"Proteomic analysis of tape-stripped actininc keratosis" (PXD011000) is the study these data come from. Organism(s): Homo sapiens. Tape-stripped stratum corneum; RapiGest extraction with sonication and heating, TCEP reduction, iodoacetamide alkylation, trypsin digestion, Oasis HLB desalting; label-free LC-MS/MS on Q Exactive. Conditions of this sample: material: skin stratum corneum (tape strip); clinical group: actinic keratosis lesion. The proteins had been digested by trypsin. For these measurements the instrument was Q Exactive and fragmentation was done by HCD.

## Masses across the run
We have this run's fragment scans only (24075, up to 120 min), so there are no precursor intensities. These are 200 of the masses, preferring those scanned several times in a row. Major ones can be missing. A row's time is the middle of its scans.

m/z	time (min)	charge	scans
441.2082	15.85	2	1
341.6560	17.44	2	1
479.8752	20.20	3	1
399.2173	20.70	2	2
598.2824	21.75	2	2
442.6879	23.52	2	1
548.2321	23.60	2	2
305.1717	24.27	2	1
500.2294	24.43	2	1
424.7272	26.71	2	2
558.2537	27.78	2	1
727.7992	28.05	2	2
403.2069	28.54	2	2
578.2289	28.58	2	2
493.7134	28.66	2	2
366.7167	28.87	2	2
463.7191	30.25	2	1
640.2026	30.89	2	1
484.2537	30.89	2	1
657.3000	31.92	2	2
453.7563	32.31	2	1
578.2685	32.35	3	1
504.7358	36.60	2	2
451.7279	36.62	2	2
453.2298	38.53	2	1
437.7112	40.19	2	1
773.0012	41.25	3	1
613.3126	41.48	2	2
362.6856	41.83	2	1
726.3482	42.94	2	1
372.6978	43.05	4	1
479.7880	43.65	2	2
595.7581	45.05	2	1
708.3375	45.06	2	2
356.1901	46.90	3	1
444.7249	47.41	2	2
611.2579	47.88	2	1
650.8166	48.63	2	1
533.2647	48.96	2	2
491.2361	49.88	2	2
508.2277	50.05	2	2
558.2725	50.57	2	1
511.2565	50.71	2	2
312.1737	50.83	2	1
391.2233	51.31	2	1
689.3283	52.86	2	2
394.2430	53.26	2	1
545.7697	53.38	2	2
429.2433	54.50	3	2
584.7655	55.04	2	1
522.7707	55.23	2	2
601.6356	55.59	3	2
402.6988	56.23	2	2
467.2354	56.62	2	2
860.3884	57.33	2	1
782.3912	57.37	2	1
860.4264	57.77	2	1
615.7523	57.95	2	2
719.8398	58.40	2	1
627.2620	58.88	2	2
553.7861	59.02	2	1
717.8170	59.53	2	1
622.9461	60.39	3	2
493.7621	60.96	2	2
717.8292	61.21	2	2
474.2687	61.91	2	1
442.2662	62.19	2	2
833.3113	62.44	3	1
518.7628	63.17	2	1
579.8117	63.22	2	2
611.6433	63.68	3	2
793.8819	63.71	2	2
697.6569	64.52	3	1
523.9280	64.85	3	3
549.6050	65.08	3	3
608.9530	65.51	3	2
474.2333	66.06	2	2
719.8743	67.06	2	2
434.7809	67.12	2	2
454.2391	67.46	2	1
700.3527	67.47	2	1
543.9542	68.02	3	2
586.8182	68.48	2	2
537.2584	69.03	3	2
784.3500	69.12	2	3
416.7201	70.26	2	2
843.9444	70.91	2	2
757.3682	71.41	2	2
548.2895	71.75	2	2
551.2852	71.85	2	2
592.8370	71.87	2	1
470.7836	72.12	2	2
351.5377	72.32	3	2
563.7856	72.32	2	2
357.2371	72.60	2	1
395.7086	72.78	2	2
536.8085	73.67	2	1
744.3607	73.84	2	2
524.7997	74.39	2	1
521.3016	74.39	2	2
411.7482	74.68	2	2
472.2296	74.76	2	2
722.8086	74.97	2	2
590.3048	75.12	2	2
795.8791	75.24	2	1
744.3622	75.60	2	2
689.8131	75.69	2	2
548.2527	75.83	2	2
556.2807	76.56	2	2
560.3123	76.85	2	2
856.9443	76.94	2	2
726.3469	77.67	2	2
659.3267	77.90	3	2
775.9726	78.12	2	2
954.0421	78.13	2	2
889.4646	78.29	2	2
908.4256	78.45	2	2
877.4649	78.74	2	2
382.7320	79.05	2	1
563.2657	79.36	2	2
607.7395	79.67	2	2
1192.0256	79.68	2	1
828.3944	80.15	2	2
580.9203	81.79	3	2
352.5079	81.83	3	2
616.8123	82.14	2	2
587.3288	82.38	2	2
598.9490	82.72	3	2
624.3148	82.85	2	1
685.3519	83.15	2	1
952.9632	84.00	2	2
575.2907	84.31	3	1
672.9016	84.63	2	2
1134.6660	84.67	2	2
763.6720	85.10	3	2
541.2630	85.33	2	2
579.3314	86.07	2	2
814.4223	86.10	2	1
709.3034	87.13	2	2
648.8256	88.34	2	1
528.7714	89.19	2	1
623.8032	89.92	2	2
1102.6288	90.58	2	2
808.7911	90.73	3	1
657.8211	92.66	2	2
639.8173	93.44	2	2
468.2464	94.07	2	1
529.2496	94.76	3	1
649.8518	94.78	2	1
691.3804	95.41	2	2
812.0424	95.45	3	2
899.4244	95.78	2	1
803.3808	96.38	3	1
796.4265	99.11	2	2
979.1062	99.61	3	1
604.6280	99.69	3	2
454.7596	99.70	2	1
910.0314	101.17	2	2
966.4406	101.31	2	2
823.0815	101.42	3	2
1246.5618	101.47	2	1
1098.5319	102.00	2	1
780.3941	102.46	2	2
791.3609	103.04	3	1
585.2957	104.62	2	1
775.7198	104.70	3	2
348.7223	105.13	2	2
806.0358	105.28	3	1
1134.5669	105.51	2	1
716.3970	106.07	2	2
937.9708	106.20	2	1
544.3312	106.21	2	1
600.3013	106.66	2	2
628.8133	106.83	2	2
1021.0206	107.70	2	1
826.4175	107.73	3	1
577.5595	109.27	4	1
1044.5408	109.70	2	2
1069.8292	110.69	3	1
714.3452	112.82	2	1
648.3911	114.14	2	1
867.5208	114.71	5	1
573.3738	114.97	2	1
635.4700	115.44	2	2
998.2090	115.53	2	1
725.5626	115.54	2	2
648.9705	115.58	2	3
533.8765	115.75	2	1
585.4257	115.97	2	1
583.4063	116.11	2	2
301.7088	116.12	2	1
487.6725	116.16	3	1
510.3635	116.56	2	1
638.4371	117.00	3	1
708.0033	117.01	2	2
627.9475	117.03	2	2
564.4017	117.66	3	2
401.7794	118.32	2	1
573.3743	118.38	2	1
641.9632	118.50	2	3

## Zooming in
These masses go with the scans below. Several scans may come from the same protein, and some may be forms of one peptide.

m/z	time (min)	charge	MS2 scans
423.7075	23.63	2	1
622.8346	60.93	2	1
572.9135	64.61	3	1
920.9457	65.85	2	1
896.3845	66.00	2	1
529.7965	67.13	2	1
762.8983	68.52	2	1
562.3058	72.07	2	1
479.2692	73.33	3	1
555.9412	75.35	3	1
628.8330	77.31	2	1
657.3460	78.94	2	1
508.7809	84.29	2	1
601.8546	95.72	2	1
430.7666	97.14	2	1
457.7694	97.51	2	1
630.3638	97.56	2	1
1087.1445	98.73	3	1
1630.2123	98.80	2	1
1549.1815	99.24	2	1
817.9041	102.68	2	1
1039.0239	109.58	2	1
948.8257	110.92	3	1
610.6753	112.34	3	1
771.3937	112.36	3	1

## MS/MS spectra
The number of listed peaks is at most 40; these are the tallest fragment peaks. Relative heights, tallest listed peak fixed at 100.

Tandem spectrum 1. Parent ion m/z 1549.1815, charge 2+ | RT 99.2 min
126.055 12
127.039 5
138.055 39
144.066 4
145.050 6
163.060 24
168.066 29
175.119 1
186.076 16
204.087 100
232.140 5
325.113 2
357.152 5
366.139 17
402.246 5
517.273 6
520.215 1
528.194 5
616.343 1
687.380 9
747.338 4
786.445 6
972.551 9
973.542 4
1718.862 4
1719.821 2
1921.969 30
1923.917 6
Plausible peptides: no reliable match

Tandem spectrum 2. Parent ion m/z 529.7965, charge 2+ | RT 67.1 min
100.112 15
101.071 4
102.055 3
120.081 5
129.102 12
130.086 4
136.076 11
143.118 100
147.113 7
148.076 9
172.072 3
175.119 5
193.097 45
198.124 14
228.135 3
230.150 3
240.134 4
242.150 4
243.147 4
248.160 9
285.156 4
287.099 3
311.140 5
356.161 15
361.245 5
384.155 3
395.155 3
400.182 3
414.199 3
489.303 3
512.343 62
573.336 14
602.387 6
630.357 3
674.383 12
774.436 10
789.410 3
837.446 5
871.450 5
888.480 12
Plausible peptides: {"[Carbamidomethyl]-INGDLQITK": 0.75}
What each peak is:
143.12 → a1
888.48 → y8
129.10 → y1-18
774.44 → y7
248.16 → y2
147.11 → y1
602.39 → y5
871.45 → y8-17
361.25 → y3
130.09 → y1-17
285.16 → b2
101.07 → imm Q
287.10 → internal-NGD
489.30 → y4
230.15 → y2-18
400.18 → internal-NGDL
414.20 → internal-GDLQ

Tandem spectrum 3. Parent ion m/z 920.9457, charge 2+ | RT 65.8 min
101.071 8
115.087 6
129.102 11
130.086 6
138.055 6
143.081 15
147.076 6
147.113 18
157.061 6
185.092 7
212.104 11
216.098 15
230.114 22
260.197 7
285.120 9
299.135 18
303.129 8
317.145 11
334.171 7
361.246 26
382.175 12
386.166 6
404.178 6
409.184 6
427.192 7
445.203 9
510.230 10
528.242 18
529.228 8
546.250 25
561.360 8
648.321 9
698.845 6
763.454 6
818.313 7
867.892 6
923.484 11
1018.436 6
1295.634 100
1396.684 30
Plausible peptides: {"AASSQTPTM[Carbamidomethyl]C[Carbamidomethyl]TTTVTVK": 0.35}
What each peak is:
1295.63 → y11
1396.68 → y12
546.25 → b6
230.11 → b3
147.11 → y1
299.14 → b4-18
528.24 → b6-18
216.10 → internal-SQ
143.08 → b2
129.10 → y1-18
317.15 → b4
212.10 → b3-18
648.32 → y11^2+
445.20 → b5
285.12 → internal-SSQ-18
101.07 → imm Q
303.13 → internal-SSQ
529.23 → b6-17
427.19 → b5-18
115.09 → a2
698.85 → y12^2+
404.18 → internal-SSQT
130.09 → y1-17

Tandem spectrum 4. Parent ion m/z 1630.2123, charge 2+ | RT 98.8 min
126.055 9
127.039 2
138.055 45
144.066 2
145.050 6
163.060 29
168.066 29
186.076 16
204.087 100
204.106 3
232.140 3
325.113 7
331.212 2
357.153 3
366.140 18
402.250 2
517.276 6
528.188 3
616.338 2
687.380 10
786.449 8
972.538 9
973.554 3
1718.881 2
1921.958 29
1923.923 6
Plausible peptides: {"NNQYN[Glycan:HexNAc2Hex7]ISVVAVDAVGR": 0.90}
What each peak is:
204.09 → HexNAc
138.06 → HexNAc fragment
168.07 → HexNAc-2H2O
1921.96 → Y1
366.14 → HexHexNAc
186.08 → HexNAc-H2O
687.38 → y7
972.54 → y10
786.45 → y8
517.28 → y5
232.14 → y2
528.19 → Hex2HexNAc
357.15 → b3
616.34 → y6
1718.88 → Y0
144.07 → HexNAc fragment
402.25 → y4
331.21 → y3

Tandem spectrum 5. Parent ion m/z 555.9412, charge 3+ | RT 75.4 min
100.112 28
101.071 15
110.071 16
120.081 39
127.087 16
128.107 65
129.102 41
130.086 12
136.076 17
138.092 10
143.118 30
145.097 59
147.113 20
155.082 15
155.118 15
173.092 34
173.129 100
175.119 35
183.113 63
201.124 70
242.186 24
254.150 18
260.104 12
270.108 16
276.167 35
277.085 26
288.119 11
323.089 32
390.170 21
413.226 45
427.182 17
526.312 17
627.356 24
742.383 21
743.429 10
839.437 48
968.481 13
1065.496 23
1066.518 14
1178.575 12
Plausible peptides: {"VTATDLD[Dehydrated]EPDTLHTR": 0.85}
What each peak is:
173.13 → a2
201.12 → b2
183.11 → b2-18
145.10 → internal-TA-28
839.44 → y7
413.23 → y3
276.17 → y2
175.12 → y1
173.09 → internal-TA
627.36 → y5
1065.50 → y9
742.38 → y6
254.15 → b3-18
427.18 → internal-TDLD[Dehydrated]
526.31 → y4
110.07 → imm H
270.11 → internal-ATD-18
155.08 → internal-TA-18
968.48 → y8
1178.58 → y10
288.12 → internal-ATD

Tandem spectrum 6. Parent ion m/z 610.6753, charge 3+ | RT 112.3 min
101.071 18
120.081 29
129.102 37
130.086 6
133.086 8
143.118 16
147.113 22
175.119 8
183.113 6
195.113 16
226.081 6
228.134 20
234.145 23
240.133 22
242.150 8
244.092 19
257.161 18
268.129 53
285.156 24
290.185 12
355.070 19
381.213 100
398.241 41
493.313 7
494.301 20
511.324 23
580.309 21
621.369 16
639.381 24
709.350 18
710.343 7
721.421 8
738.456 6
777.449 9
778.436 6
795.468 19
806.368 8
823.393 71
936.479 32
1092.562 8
Plausible peptides: {"[Carbamidomethyl]-QVILQVGVINEAQFSK": 0.65}
What each peak is:
381.21 → y3
823.39 → y7
268.13 → b2-17
398.24 → b3
129.10 → y1-18
936.48 → y8
120.08 → imm F
639.38 → b5
285.16 → b2
234.15 → y2
511.32 → b4
147.11 → y1
580.31 → y5
228.13 → internal-QV
494.30 → b4-17
795.47 → b7
244.09 → internal-NE
709.35 → y6
101.07 → imm Q
257.16 → a2
621.37 → b5-18
242.15 → internal-LQ
721.42 → b6-17
806.37 → y7-17
1092.56 → y10
493.31 → b4-18
130.09 → y1-17
226.08 → internal-NE-18
738.46 → b6

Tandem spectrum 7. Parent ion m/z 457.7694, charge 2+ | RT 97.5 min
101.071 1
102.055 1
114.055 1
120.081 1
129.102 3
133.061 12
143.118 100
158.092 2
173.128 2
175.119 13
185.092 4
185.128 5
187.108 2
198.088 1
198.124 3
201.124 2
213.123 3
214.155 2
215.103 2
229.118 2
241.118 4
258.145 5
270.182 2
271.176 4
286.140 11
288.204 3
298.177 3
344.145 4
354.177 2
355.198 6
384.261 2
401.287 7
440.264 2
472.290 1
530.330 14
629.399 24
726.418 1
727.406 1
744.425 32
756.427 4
Plausible peptides: {"[Carbamidomethyl]-IDVEILR": 0.85}
What each peak is:
143.12 → a1
744.43 → y6
629.40 → y5
530.33 → y4
175.12 → y1
286.14 → b2
401.29 → y3
258.15 → a2
271.18 → y2-17
344.15 → internal-DVE
288.20 → y2
158.09 → y1-17
215.10 → internal-DV
229.12 → internal-VE
187.11 → internal-DV-28
201.12 → internal-VE-28
384.26 → y3-17
726.42 → y6-18
102.06 → imm E
727.41 → y6-17

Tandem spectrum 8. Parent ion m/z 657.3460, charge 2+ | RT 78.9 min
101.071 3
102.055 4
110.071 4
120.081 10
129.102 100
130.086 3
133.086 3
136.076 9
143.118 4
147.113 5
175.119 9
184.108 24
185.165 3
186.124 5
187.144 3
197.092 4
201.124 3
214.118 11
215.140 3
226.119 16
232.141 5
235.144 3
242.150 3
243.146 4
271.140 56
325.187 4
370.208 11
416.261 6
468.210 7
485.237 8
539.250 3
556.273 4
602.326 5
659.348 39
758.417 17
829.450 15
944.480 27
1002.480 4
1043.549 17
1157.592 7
Plausible peptides: {"[Carbamidomethyl]-VNVDAVGGEALGR": 0.85}
What each peak is:
129.10 → a1
271.14 → b2
659.35 → y7
944.48 → y10
758.42 → y8
1043.55 → y11
829.45 → y9
214.12 → internal-NV
370.21 → b3
175.12 → y1
485.24 → b4
1157.59 → y12
468.21 → b4-17
416.26 → y4
186.12 → internal-NV-28
602.33 → y6
232.14 → y2
556.27 → b5
243.15 → a2
102.06 → imm E
539.25 → b5-17
242.15 → internal-ALG

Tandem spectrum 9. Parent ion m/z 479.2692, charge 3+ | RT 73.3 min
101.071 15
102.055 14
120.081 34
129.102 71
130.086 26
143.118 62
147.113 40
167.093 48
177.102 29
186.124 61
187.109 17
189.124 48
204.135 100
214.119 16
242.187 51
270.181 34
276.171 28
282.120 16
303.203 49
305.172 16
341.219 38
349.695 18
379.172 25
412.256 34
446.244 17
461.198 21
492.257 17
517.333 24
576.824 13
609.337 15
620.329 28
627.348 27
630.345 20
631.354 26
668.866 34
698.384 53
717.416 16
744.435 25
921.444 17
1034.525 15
Plausible peptides: {"VPSH[Carbamidomethyl]LQAETLVGK": 0.70}
What each peak is:
204.14 → y2
129.10 → y1-18
186.12 → y2-18
303.20 → y3
147.11 → y1
668.87 → y12^2+
270.18 → internal-LVG
130.09 → y1-17
379.17 → internal-PSH[Carbamidomethyl]
517.33 → y5
492.26 → internal-PSH[Carbamidomethyl]L
187.11 → y2-17
446.24 → y12^3+
717.42 → y7
101.07 → imm Q
102.06 → imm E
576.82 → y10^2+

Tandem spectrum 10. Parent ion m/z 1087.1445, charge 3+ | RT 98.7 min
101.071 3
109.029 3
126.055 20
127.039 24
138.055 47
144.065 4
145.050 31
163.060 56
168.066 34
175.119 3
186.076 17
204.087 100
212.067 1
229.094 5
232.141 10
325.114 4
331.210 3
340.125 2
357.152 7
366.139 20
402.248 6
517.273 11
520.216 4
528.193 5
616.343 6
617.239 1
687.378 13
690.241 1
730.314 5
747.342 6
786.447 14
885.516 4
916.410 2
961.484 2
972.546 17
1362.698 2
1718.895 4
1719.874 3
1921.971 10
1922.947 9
Plausible peptides: {"NNQYN[Glycan:HexNAc2Hex7]ISVVAVDAVGR": 0.90}
What each peak is:
204.09 → HexNAc
138.06 → HexNAc fragment
168.07 → HexNAc-2H2O
366.14 → HexHexNAc
972.55 → y10
186.08 → HexNAc-H2O
786.45 → y8
687.38 → y7
517.27 → y5
232.14 → y2
1921.97 → Y1
357.15 → b3
402.25 → y4
616.34 → y6
747.34 → b6
528.19 → Hex2HexNAc
229.09 → b2
730.31 → b6-17
885.52 → y9
1718.90 → Y0
520.22 → b4
144.07 → HexNAc fragment
175.12 → y1
101.07 → imm Q
331.21 → y3
961.48 → Y1^2+
340.13 → b3-17
916.41 → b8-17
212.07 → b2-17

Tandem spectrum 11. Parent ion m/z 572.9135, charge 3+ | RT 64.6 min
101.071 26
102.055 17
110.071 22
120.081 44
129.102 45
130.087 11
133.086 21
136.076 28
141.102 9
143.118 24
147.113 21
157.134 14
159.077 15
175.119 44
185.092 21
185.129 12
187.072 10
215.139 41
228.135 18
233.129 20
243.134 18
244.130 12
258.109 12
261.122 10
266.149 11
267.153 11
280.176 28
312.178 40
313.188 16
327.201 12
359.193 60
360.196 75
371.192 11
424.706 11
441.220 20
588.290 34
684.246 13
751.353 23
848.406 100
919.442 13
Plausible peptides: {"IEDDND[Dehydrated]NAPYFEHR": 0.30, "IEDD[Dehydrated]NDNAPYFEHR": 0.30, "IED[Dehydrated]DNDNAPYFEHR": 0.30}
What each peak is, assuming the first:
848.41 → y6
120.08 → imm F
175.12 → y1
215.14 → a2
312.18 → y2
588.29 → y4
136.08 → imm Y
751.35 → y5
110.07 → imm H
441.22 → y3
233.13 → internal-PY-28
243.13 → b2
102.06 → imm E
684.25 → b6
919.44 → y7
424.71 → y6^2+
261.12 → internal-PY

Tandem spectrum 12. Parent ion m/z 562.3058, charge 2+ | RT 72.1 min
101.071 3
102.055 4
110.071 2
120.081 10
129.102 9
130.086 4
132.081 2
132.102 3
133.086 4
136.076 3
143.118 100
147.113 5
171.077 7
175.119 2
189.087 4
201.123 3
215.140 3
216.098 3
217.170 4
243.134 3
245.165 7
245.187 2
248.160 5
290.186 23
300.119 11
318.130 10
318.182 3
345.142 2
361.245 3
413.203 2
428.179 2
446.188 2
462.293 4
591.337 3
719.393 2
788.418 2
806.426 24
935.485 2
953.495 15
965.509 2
Plausible peptides: {"[Carbamidomethyl]-IFSQETLTK": 0.80}
What each peak is:
143.12 → a1
806.43 → y7
290.19 → a2
953.50 → y8
120.08 → imm F
129.10 → y1-18
248.16 → y2
147.11 → y1
462.29 → y4
102.06 → imm E
130.09 → y1-17
591.34 → y5
216.10 → internal-SQ
215.14 → internal-TL
101.07 → imm Q
318.18 → b2
361.25 → y3
719.39 → y6
446.19 → internal-SQET
345.14 → internal-SQE
935.49 → y8-18
788.42 → y7-18

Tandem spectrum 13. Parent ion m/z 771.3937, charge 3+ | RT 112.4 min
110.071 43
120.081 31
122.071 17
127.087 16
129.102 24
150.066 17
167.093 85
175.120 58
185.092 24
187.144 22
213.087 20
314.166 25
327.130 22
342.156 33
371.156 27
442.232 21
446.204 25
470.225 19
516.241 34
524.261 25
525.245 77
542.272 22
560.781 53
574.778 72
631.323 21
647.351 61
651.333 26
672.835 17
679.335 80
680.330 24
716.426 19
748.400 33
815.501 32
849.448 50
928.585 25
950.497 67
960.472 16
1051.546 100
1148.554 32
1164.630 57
Plausible peptides: {"[Carbamidomethyl]-HFSIHPDTGVITTTTPFLDR": 0.50, "H[Carbamidomethyl]FSIHPDTGVITTTTPFLDR": 0.20}
What each peak is, assuming the first:
1051.55 → y9
167.09 → a1
679.34 → b5
525.25 → b9^2+
574.78 → b10^2+
950.50 → y8
647.35 → y5
175.12 → y1
1164.63 → y10
849.45 → y7
110.07 → imm H
516.24 → b9-18^2+
748.40 → y6
342.16 → b2
1148.55 → b10
120.08 → imm F
371.16 → internal-PDTG
651.33 → a5
314.17 → a2
446.20 → b7^2+
524.26 → b4-18
185.09 → internal-PD-28
542.27 → b4
631.32 → b11^2+
213.09 → internal-PD
470.23 → internal-PDTGV
672.84 → b12-18^2+

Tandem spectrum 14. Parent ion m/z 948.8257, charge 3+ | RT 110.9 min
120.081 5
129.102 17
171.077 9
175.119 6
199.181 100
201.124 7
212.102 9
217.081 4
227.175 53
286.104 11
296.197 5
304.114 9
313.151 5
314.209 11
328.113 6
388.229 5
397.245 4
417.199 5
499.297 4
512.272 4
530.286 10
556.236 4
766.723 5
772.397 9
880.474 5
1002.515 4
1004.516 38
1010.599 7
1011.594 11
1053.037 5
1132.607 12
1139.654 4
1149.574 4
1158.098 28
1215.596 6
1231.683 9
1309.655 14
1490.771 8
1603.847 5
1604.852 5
Plausible peptides: {"IISTDPNTNEGVLC[Carbamidomethyl]VVKPLNYEVNR": 0.99}
What each peak is:
199.18 → a2
227.18 → b2
1004.52 → y8
1158.10 → y20^2+
1309.66 → y23^2+
1132.61 → y9
314.21 → b3
286.10 → internal-STD-18
530.29 → b5
212.10 → internal-PN
304.11 → internal-STD
1231.68 → y10
1490.77 → y12
201.12 → internal-IS
1215.60 → y21^2+
175.12 → y1
1604.85 → y13 isotope
296.20 → b3-18
1603.85 → y13
880.47 → y15^2+
388.23 → y3
417.20 → internal-ISTD
313.15 → internal-PNT
217.08 → internal-TD
397.25 → b4-18
512.27 → b5-18
1149.57 → y20-17^2+
556.24 → internal-PNTNE

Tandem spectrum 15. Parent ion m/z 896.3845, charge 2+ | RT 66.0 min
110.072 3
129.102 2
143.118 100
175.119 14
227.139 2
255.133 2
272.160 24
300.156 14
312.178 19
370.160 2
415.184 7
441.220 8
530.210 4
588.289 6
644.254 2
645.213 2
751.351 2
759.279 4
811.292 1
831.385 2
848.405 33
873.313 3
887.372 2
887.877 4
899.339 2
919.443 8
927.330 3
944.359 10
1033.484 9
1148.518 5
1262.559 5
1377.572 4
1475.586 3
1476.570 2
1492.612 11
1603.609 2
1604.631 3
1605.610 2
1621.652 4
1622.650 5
Plausible peptides: {"[Carbamidomethyl]-IEDDNDNAPYFEHR": 0.75}
What each peak is:
143.12 → a1
848.41 → y6
272.16 → a2
312.18 → y2
175.12 → y1
300.16 → b2
1492.61 → y12
944.36 → b8
1033.48 → y8
919.44 → y7
441.22 → y3
415.18 → b3
588.29 → y4
1262.56 → y10
1622.65 → y13 isotope
1148.52 → y9
1621.65 → y13
1377.57 → y11
759.28 → b6
530.21 → b4
887.88 → prec-17^2+
1475.59 → y12-17
927.33 → b8-17
110.07 → imm H
1604.63 → y13-17
831.39 → y6-17
751.35 → y5
644.25 → b5
887.37 → prec-18^2+

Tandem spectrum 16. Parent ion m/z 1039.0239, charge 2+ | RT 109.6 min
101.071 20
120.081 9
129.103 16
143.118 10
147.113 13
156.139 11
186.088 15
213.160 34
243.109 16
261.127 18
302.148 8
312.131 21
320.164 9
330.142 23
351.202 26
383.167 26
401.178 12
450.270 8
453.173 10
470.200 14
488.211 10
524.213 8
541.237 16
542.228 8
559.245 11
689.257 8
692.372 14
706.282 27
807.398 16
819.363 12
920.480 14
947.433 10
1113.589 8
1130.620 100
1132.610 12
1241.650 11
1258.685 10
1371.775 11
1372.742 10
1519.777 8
Plausible peptides: {"[Carbamidomethyl]-AGGSASAM[Oxidation]LQPLLDNQVGFK": 0.70}
What each peak is:
1130.62 → y10
706.28 → b8
351.20 → y3
383.17 → b5-18
330.14 → b4
312.13 → b4-18
101.07 → a1
261.13 → internal-M[Oxidation]L
541.24 → b7-18
807.40 → y7
243.11 → b3
129.10 → y1-18
186.09 → b2
470.20 → b6-18
692.37 → y6
920.48 → y8
147.11 → y1
819.36 → b9
401.18 → b5
1241.65 → y11-17
559.25 → b7
1371.78 → y12
947.43 → b10
1258.69 → y11
488.21 → b6
120.08 → imm F
450.27 → y4
302.15 → a4
1113.59 → y10-17

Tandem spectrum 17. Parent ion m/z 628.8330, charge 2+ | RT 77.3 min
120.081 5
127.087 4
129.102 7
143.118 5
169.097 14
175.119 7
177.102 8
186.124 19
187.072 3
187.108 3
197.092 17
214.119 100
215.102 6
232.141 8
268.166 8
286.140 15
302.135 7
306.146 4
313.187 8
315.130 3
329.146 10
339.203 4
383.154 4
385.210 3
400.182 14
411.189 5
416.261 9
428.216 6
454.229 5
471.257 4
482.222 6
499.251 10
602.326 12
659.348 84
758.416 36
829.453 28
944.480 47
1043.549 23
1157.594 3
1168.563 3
Compared with scan 8, this peptide measures about 57.03 Da lighter. The peaks in common include scan 8's y4, y6, y7, y8, y9, y10, y11 and y12. Moved by the same mass: that scan's b2 to 214.12, b3 to 313.19, b4 to 428.22, b5 to 499.25.
Plausible peptides: {"VNVDAVGGEALGR": 0.99}
What each peak is:
214.12 → b2
659.35 → y7
944.48 → y10
758.42 → y8
829.45 → y9
1043.55 → y11
186.12 → a2
197.09 → b2-17
286.14 → internal-VDA
400.18 → internal-NVDA
602.33 → y6
329.15 → internal-NVD
499.25 → b5
416.26 → y4
313.19 → b3
232.14 → y2
175.12 → y1
428.22 → b4
482.22 → b5-17
215.10 → internal-VD
411.19 → b4-17
471.26 → a5
187.07 → internal-DA
385.21 → internal-VDAV
187.11 → internal-VD-28
1157.59 → y12
315.13 → internal-GGEA

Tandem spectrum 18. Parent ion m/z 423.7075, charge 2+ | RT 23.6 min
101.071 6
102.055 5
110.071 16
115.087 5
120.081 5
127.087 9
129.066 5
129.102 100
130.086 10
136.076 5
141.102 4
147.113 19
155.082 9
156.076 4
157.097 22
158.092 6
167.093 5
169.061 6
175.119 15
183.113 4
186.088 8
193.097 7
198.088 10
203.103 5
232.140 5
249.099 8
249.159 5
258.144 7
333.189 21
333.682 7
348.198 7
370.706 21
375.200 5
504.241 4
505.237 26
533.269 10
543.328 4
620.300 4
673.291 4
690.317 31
Plausible peptides: {"GVGQGDTGR": 0.99}
What each peak is:
129.10 → a2
690.32 → y7
505.24 → y5
157.10 → b2
333.19 → y3
175.12 → y1
186.09 → internal-GQ
158.09 → y1-17
101.07 → imm Q
232.14 → y2
673.29 → y7-17

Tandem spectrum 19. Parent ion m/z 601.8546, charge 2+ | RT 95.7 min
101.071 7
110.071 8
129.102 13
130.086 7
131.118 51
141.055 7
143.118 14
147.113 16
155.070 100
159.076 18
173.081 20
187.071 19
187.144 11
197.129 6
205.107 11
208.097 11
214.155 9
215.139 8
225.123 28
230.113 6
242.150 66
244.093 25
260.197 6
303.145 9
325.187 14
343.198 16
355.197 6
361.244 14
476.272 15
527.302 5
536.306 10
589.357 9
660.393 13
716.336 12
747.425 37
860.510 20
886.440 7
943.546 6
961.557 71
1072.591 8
Plausible peptides: {"IQTLSAIDTIK": 0.99}
What each peak is:
961.56 → y9
242.15 → b2
747.43 → y7
225.12 → b2-17
860.51 → y8
159.08 → internal-SA
147.11 → y1
343.20 → b3
476.27 → y4
361.24 → y3
325.19 → b3-18
129.10 → y1-18
660.39 → y6
187.14 → internal-TL-28
536.31 → y10-18^2+
214.16 → a2
589.36 → y5
215.14 → internal-TL
1072.59 → y10-17
101.07 → imm Q
130.09 → y1-17
260.20 → y2
230.11 → internal-QT
943.55 → y9-18
197.13 → internal-TL-18

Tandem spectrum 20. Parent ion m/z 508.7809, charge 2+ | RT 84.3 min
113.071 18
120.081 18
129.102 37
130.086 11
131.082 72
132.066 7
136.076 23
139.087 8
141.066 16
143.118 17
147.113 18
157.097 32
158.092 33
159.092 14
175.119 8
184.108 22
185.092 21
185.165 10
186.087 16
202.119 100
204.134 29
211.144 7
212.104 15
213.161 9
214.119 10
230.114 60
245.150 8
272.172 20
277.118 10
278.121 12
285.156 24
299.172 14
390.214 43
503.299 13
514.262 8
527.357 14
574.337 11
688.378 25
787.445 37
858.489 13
Plausible peptides: {"[Carbamidomethyl]-TAVNALWGK": 0.85}
What each peak is:
202.12 → a2
131.08 → a1
230.11 → b2
390.21 → y3
787.45 → y7
129.10 → y1-18
158.09 → internal-NA-28
204.13 → y2
688.38 → y6
285.16 → internal-AVN
147.11 → y1
186.09 → internal-NA
212.10 → b2-18
159.09 → imm W
299.17 → internal-NAL
503.30 → y4
858.49 → y8
574.34 → y5
130.09 → y1-17
214.12 → internal-VN
514.26 → b5

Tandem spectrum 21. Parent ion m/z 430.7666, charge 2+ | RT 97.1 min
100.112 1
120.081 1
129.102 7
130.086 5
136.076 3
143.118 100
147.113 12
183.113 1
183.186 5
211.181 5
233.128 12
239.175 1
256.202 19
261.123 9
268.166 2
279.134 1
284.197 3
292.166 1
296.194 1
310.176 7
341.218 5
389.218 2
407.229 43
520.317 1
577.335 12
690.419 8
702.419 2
Plausible peptides: {"VALGM[Oxidation]LIK": 0.55}
What each peak is:
143.12 → a2
256.20 → a3
577.34 → y5
147.11 → y1
690.42 → y6
129.10 → y1-18
130.09 → y1-17
341.22 → b4
284.20 → b3
520.32 → y4

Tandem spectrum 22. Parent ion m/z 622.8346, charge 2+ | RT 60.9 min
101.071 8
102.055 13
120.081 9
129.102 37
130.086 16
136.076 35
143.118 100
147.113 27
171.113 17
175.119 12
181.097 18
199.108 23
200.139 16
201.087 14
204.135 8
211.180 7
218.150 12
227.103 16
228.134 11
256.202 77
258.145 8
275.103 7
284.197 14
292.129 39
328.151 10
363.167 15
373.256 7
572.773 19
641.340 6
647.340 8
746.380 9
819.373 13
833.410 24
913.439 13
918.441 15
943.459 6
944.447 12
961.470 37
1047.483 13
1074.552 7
Plausible peptides: {"[Carbamidomethyl]-LLQSGNSDVVR": 0.75}
What each peak is:
143.12 → a1
256.20 → a2
961.47 → y9
833.41 → y8
171.11 → b1
284.20 → b2
175.12 → y1
944.45 → y9-17
746.38 → y7
101.07 → imm Q
1074.55 → y10
373.26 → y3
943.46 → y9-18

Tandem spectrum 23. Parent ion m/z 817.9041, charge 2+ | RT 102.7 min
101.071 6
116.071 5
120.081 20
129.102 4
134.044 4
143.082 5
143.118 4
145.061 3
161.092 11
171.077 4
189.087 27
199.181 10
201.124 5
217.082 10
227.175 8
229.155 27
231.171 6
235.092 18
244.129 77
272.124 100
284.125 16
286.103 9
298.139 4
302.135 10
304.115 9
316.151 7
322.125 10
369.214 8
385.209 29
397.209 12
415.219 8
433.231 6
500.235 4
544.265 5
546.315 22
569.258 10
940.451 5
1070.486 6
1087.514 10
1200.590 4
Plausible peptides: {"ILQGNENGNFIISTD": 0.99}
What each peak is:
120.08 → imm F
235.09 → y2
217.08 → y2-18
1087.51 → b10
199.18 → a2
322.13 → y3
304.12 → y3-18
227.18 → b2
101.07 → imm Q
1070.49 → b10-17
940.45 → b9
134.04 → y1
1200.59 → b11

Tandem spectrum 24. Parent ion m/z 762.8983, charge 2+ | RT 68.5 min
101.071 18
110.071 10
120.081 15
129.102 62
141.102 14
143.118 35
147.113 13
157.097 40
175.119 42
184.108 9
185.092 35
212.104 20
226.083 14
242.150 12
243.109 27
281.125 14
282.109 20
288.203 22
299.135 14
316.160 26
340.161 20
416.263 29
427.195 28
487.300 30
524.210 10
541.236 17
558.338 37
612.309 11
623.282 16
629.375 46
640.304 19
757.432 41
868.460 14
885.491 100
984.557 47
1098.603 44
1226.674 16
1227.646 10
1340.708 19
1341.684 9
Plausible peptides: {"SPNQNVQQAAAGALR": 0.99}
What each peak is:
885.49 → y9
984.56 → y10
629.38 → y7
1098.60 → y11
175.12 → y1
757.43 → y8
157.10 → a2
558.34 → y6
185.09 → b2
487.30 → y5
416.26 → y4
427.20 → b4
243.11 → internal-NQ
288.20 → y2
282.11 → b3-17
340.16 → internal-PNQ
212.10 → internal-PN
640.30 → b6
1340.71 → y13
101.07 → imm Q
541.24 → b5
623.28 → b6-17
281.13 → b3-18
299.14 → b3
868.46 → y9-17
242.15 → internal-GAL
612.31 → a6
524.21 → b5-17
184.11 → internal-PN-28

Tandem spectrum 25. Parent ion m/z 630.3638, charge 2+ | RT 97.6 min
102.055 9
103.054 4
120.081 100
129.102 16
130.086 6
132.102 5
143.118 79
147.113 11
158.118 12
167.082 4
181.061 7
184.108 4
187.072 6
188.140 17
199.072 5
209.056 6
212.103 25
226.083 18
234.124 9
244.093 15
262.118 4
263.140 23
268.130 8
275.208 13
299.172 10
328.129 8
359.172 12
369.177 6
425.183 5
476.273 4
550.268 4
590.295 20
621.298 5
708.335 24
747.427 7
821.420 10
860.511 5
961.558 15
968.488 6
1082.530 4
Compared with scan 19, the neutral mass is about 57.02 Da heavier. Shared peaks include scan 19's y1, y4, y7, y8 and y9. Moved by the same mass: scan 19's b2 to 299.17.
Plausible peptides: {"[Carbamidomethyl]-IQTLSAIDTIK": 0.75}
What each peak is:
143.12 → a1
129.10 → y1-18
961.56 → y9
147.11 → y1
299.17 → b2
747.43 → y7
130.09 → y1-17
860.51 → y8
476.27 → y4

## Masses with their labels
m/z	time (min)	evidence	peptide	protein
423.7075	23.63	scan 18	GVGQGDTGR	DSC1
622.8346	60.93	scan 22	[Carbamidomethyl]-LLQSGNSDVVR (uncertain)	PKP1, if the peptide is right
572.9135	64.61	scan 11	IEDDND[Dehydrated]NAPYFEHR (site uncertain)	DSC1
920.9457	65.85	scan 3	AASSQTPTM[Carbamidomethyl]C[Carbamidomethyl]TTTVTVK (only a guess)	DSC1, if the peptide is right
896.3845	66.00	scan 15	[Carbamidomethyl]-IEDDNDNAPYFEHR (uncertain)	DSC1, if the peptide is right
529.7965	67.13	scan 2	[Carbamidomethyl]-INGDLQITK (uncertain)	LGALSL, if the peptide is right
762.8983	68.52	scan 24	SPNQNVQQAAAGALR	PKP1
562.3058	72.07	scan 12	[Carbamidomethyl]-IFSQETLTK (uncertain)	PCYOX1, if the peptide is right
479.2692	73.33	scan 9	VPSH[Carbamidomethyl]LQAETLVGK (uncertain)	DSC1, if the peptide is right
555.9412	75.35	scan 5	VTATDLD[Dehydrated]EPDTLHTR	DSC1
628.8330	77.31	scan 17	VNVDAVGGEALGR	HBD (or a close relative)
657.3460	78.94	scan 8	[Carbamidomethyl]-VNVDAVGGEALGR	HBD (or a close relative)
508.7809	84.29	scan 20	[Carbamidomethyl]-TAVNALWGK	HBD (or a close relative)
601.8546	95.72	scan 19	IQTLSAIDTIK	LGALSL
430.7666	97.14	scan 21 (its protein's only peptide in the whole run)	VALGM[Oxidation]LIK (uncertain)	OR14A16, if the peptide is right (rests on one peptide)
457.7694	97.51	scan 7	[Carbamidomethyl]-IDVEILR	DSC1
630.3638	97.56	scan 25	[Carbamidomethyl]-IQTLSAIDTIK (uncertain)	LGALSL, if the peptide is right
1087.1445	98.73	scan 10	NNQYN[Glycan:HexNAc2Hex7]ISVVAVDAVGR	DSC1
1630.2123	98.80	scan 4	NNQYN[Glycan:HexNAc2Hex7]ISVVAVDAVGR	DSC1
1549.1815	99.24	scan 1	unknown	-
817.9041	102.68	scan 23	ILQGNENGNFIISTD	DSC1
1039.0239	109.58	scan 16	[Carbamidomethyl]-AGGSASAM[Oxidation]LQPLLDNQVGFK (uncertain)	PSMB1, if the peptide is right
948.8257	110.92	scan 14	IISTDPNTNEGVLC[Carbamidomethyl]VVKPLNYEVNR	DSC1
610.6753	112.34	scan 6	[Carbamidomethyl]-QVILQVGVINEAQFSK (uncertain)	DSC1, if the peptide is right
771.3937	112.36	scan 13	[Carbamidomethyl]-HFSIHPDTGVITTTTPFLDR (uncertain)	DSC1, if the peptide is right

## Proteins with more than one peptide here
- Scans 4, 5, 7, 10, 11, 14, 18 and 23: 7 peptides of Desmocollin-1 (DSC1, Q08554). These scans cover residues 232-245, 264-278, 368-374, 394-428, 542-557 and 805-813 of its 894 residues. Scans 3, 6, 9, 13 and 15 may belong here too.
- Scans 8, 17 and 20: 2 peptides of Hemoglobin subunit delta (HBD, P02042). These scans cover residues 10-31 of its 147 residues.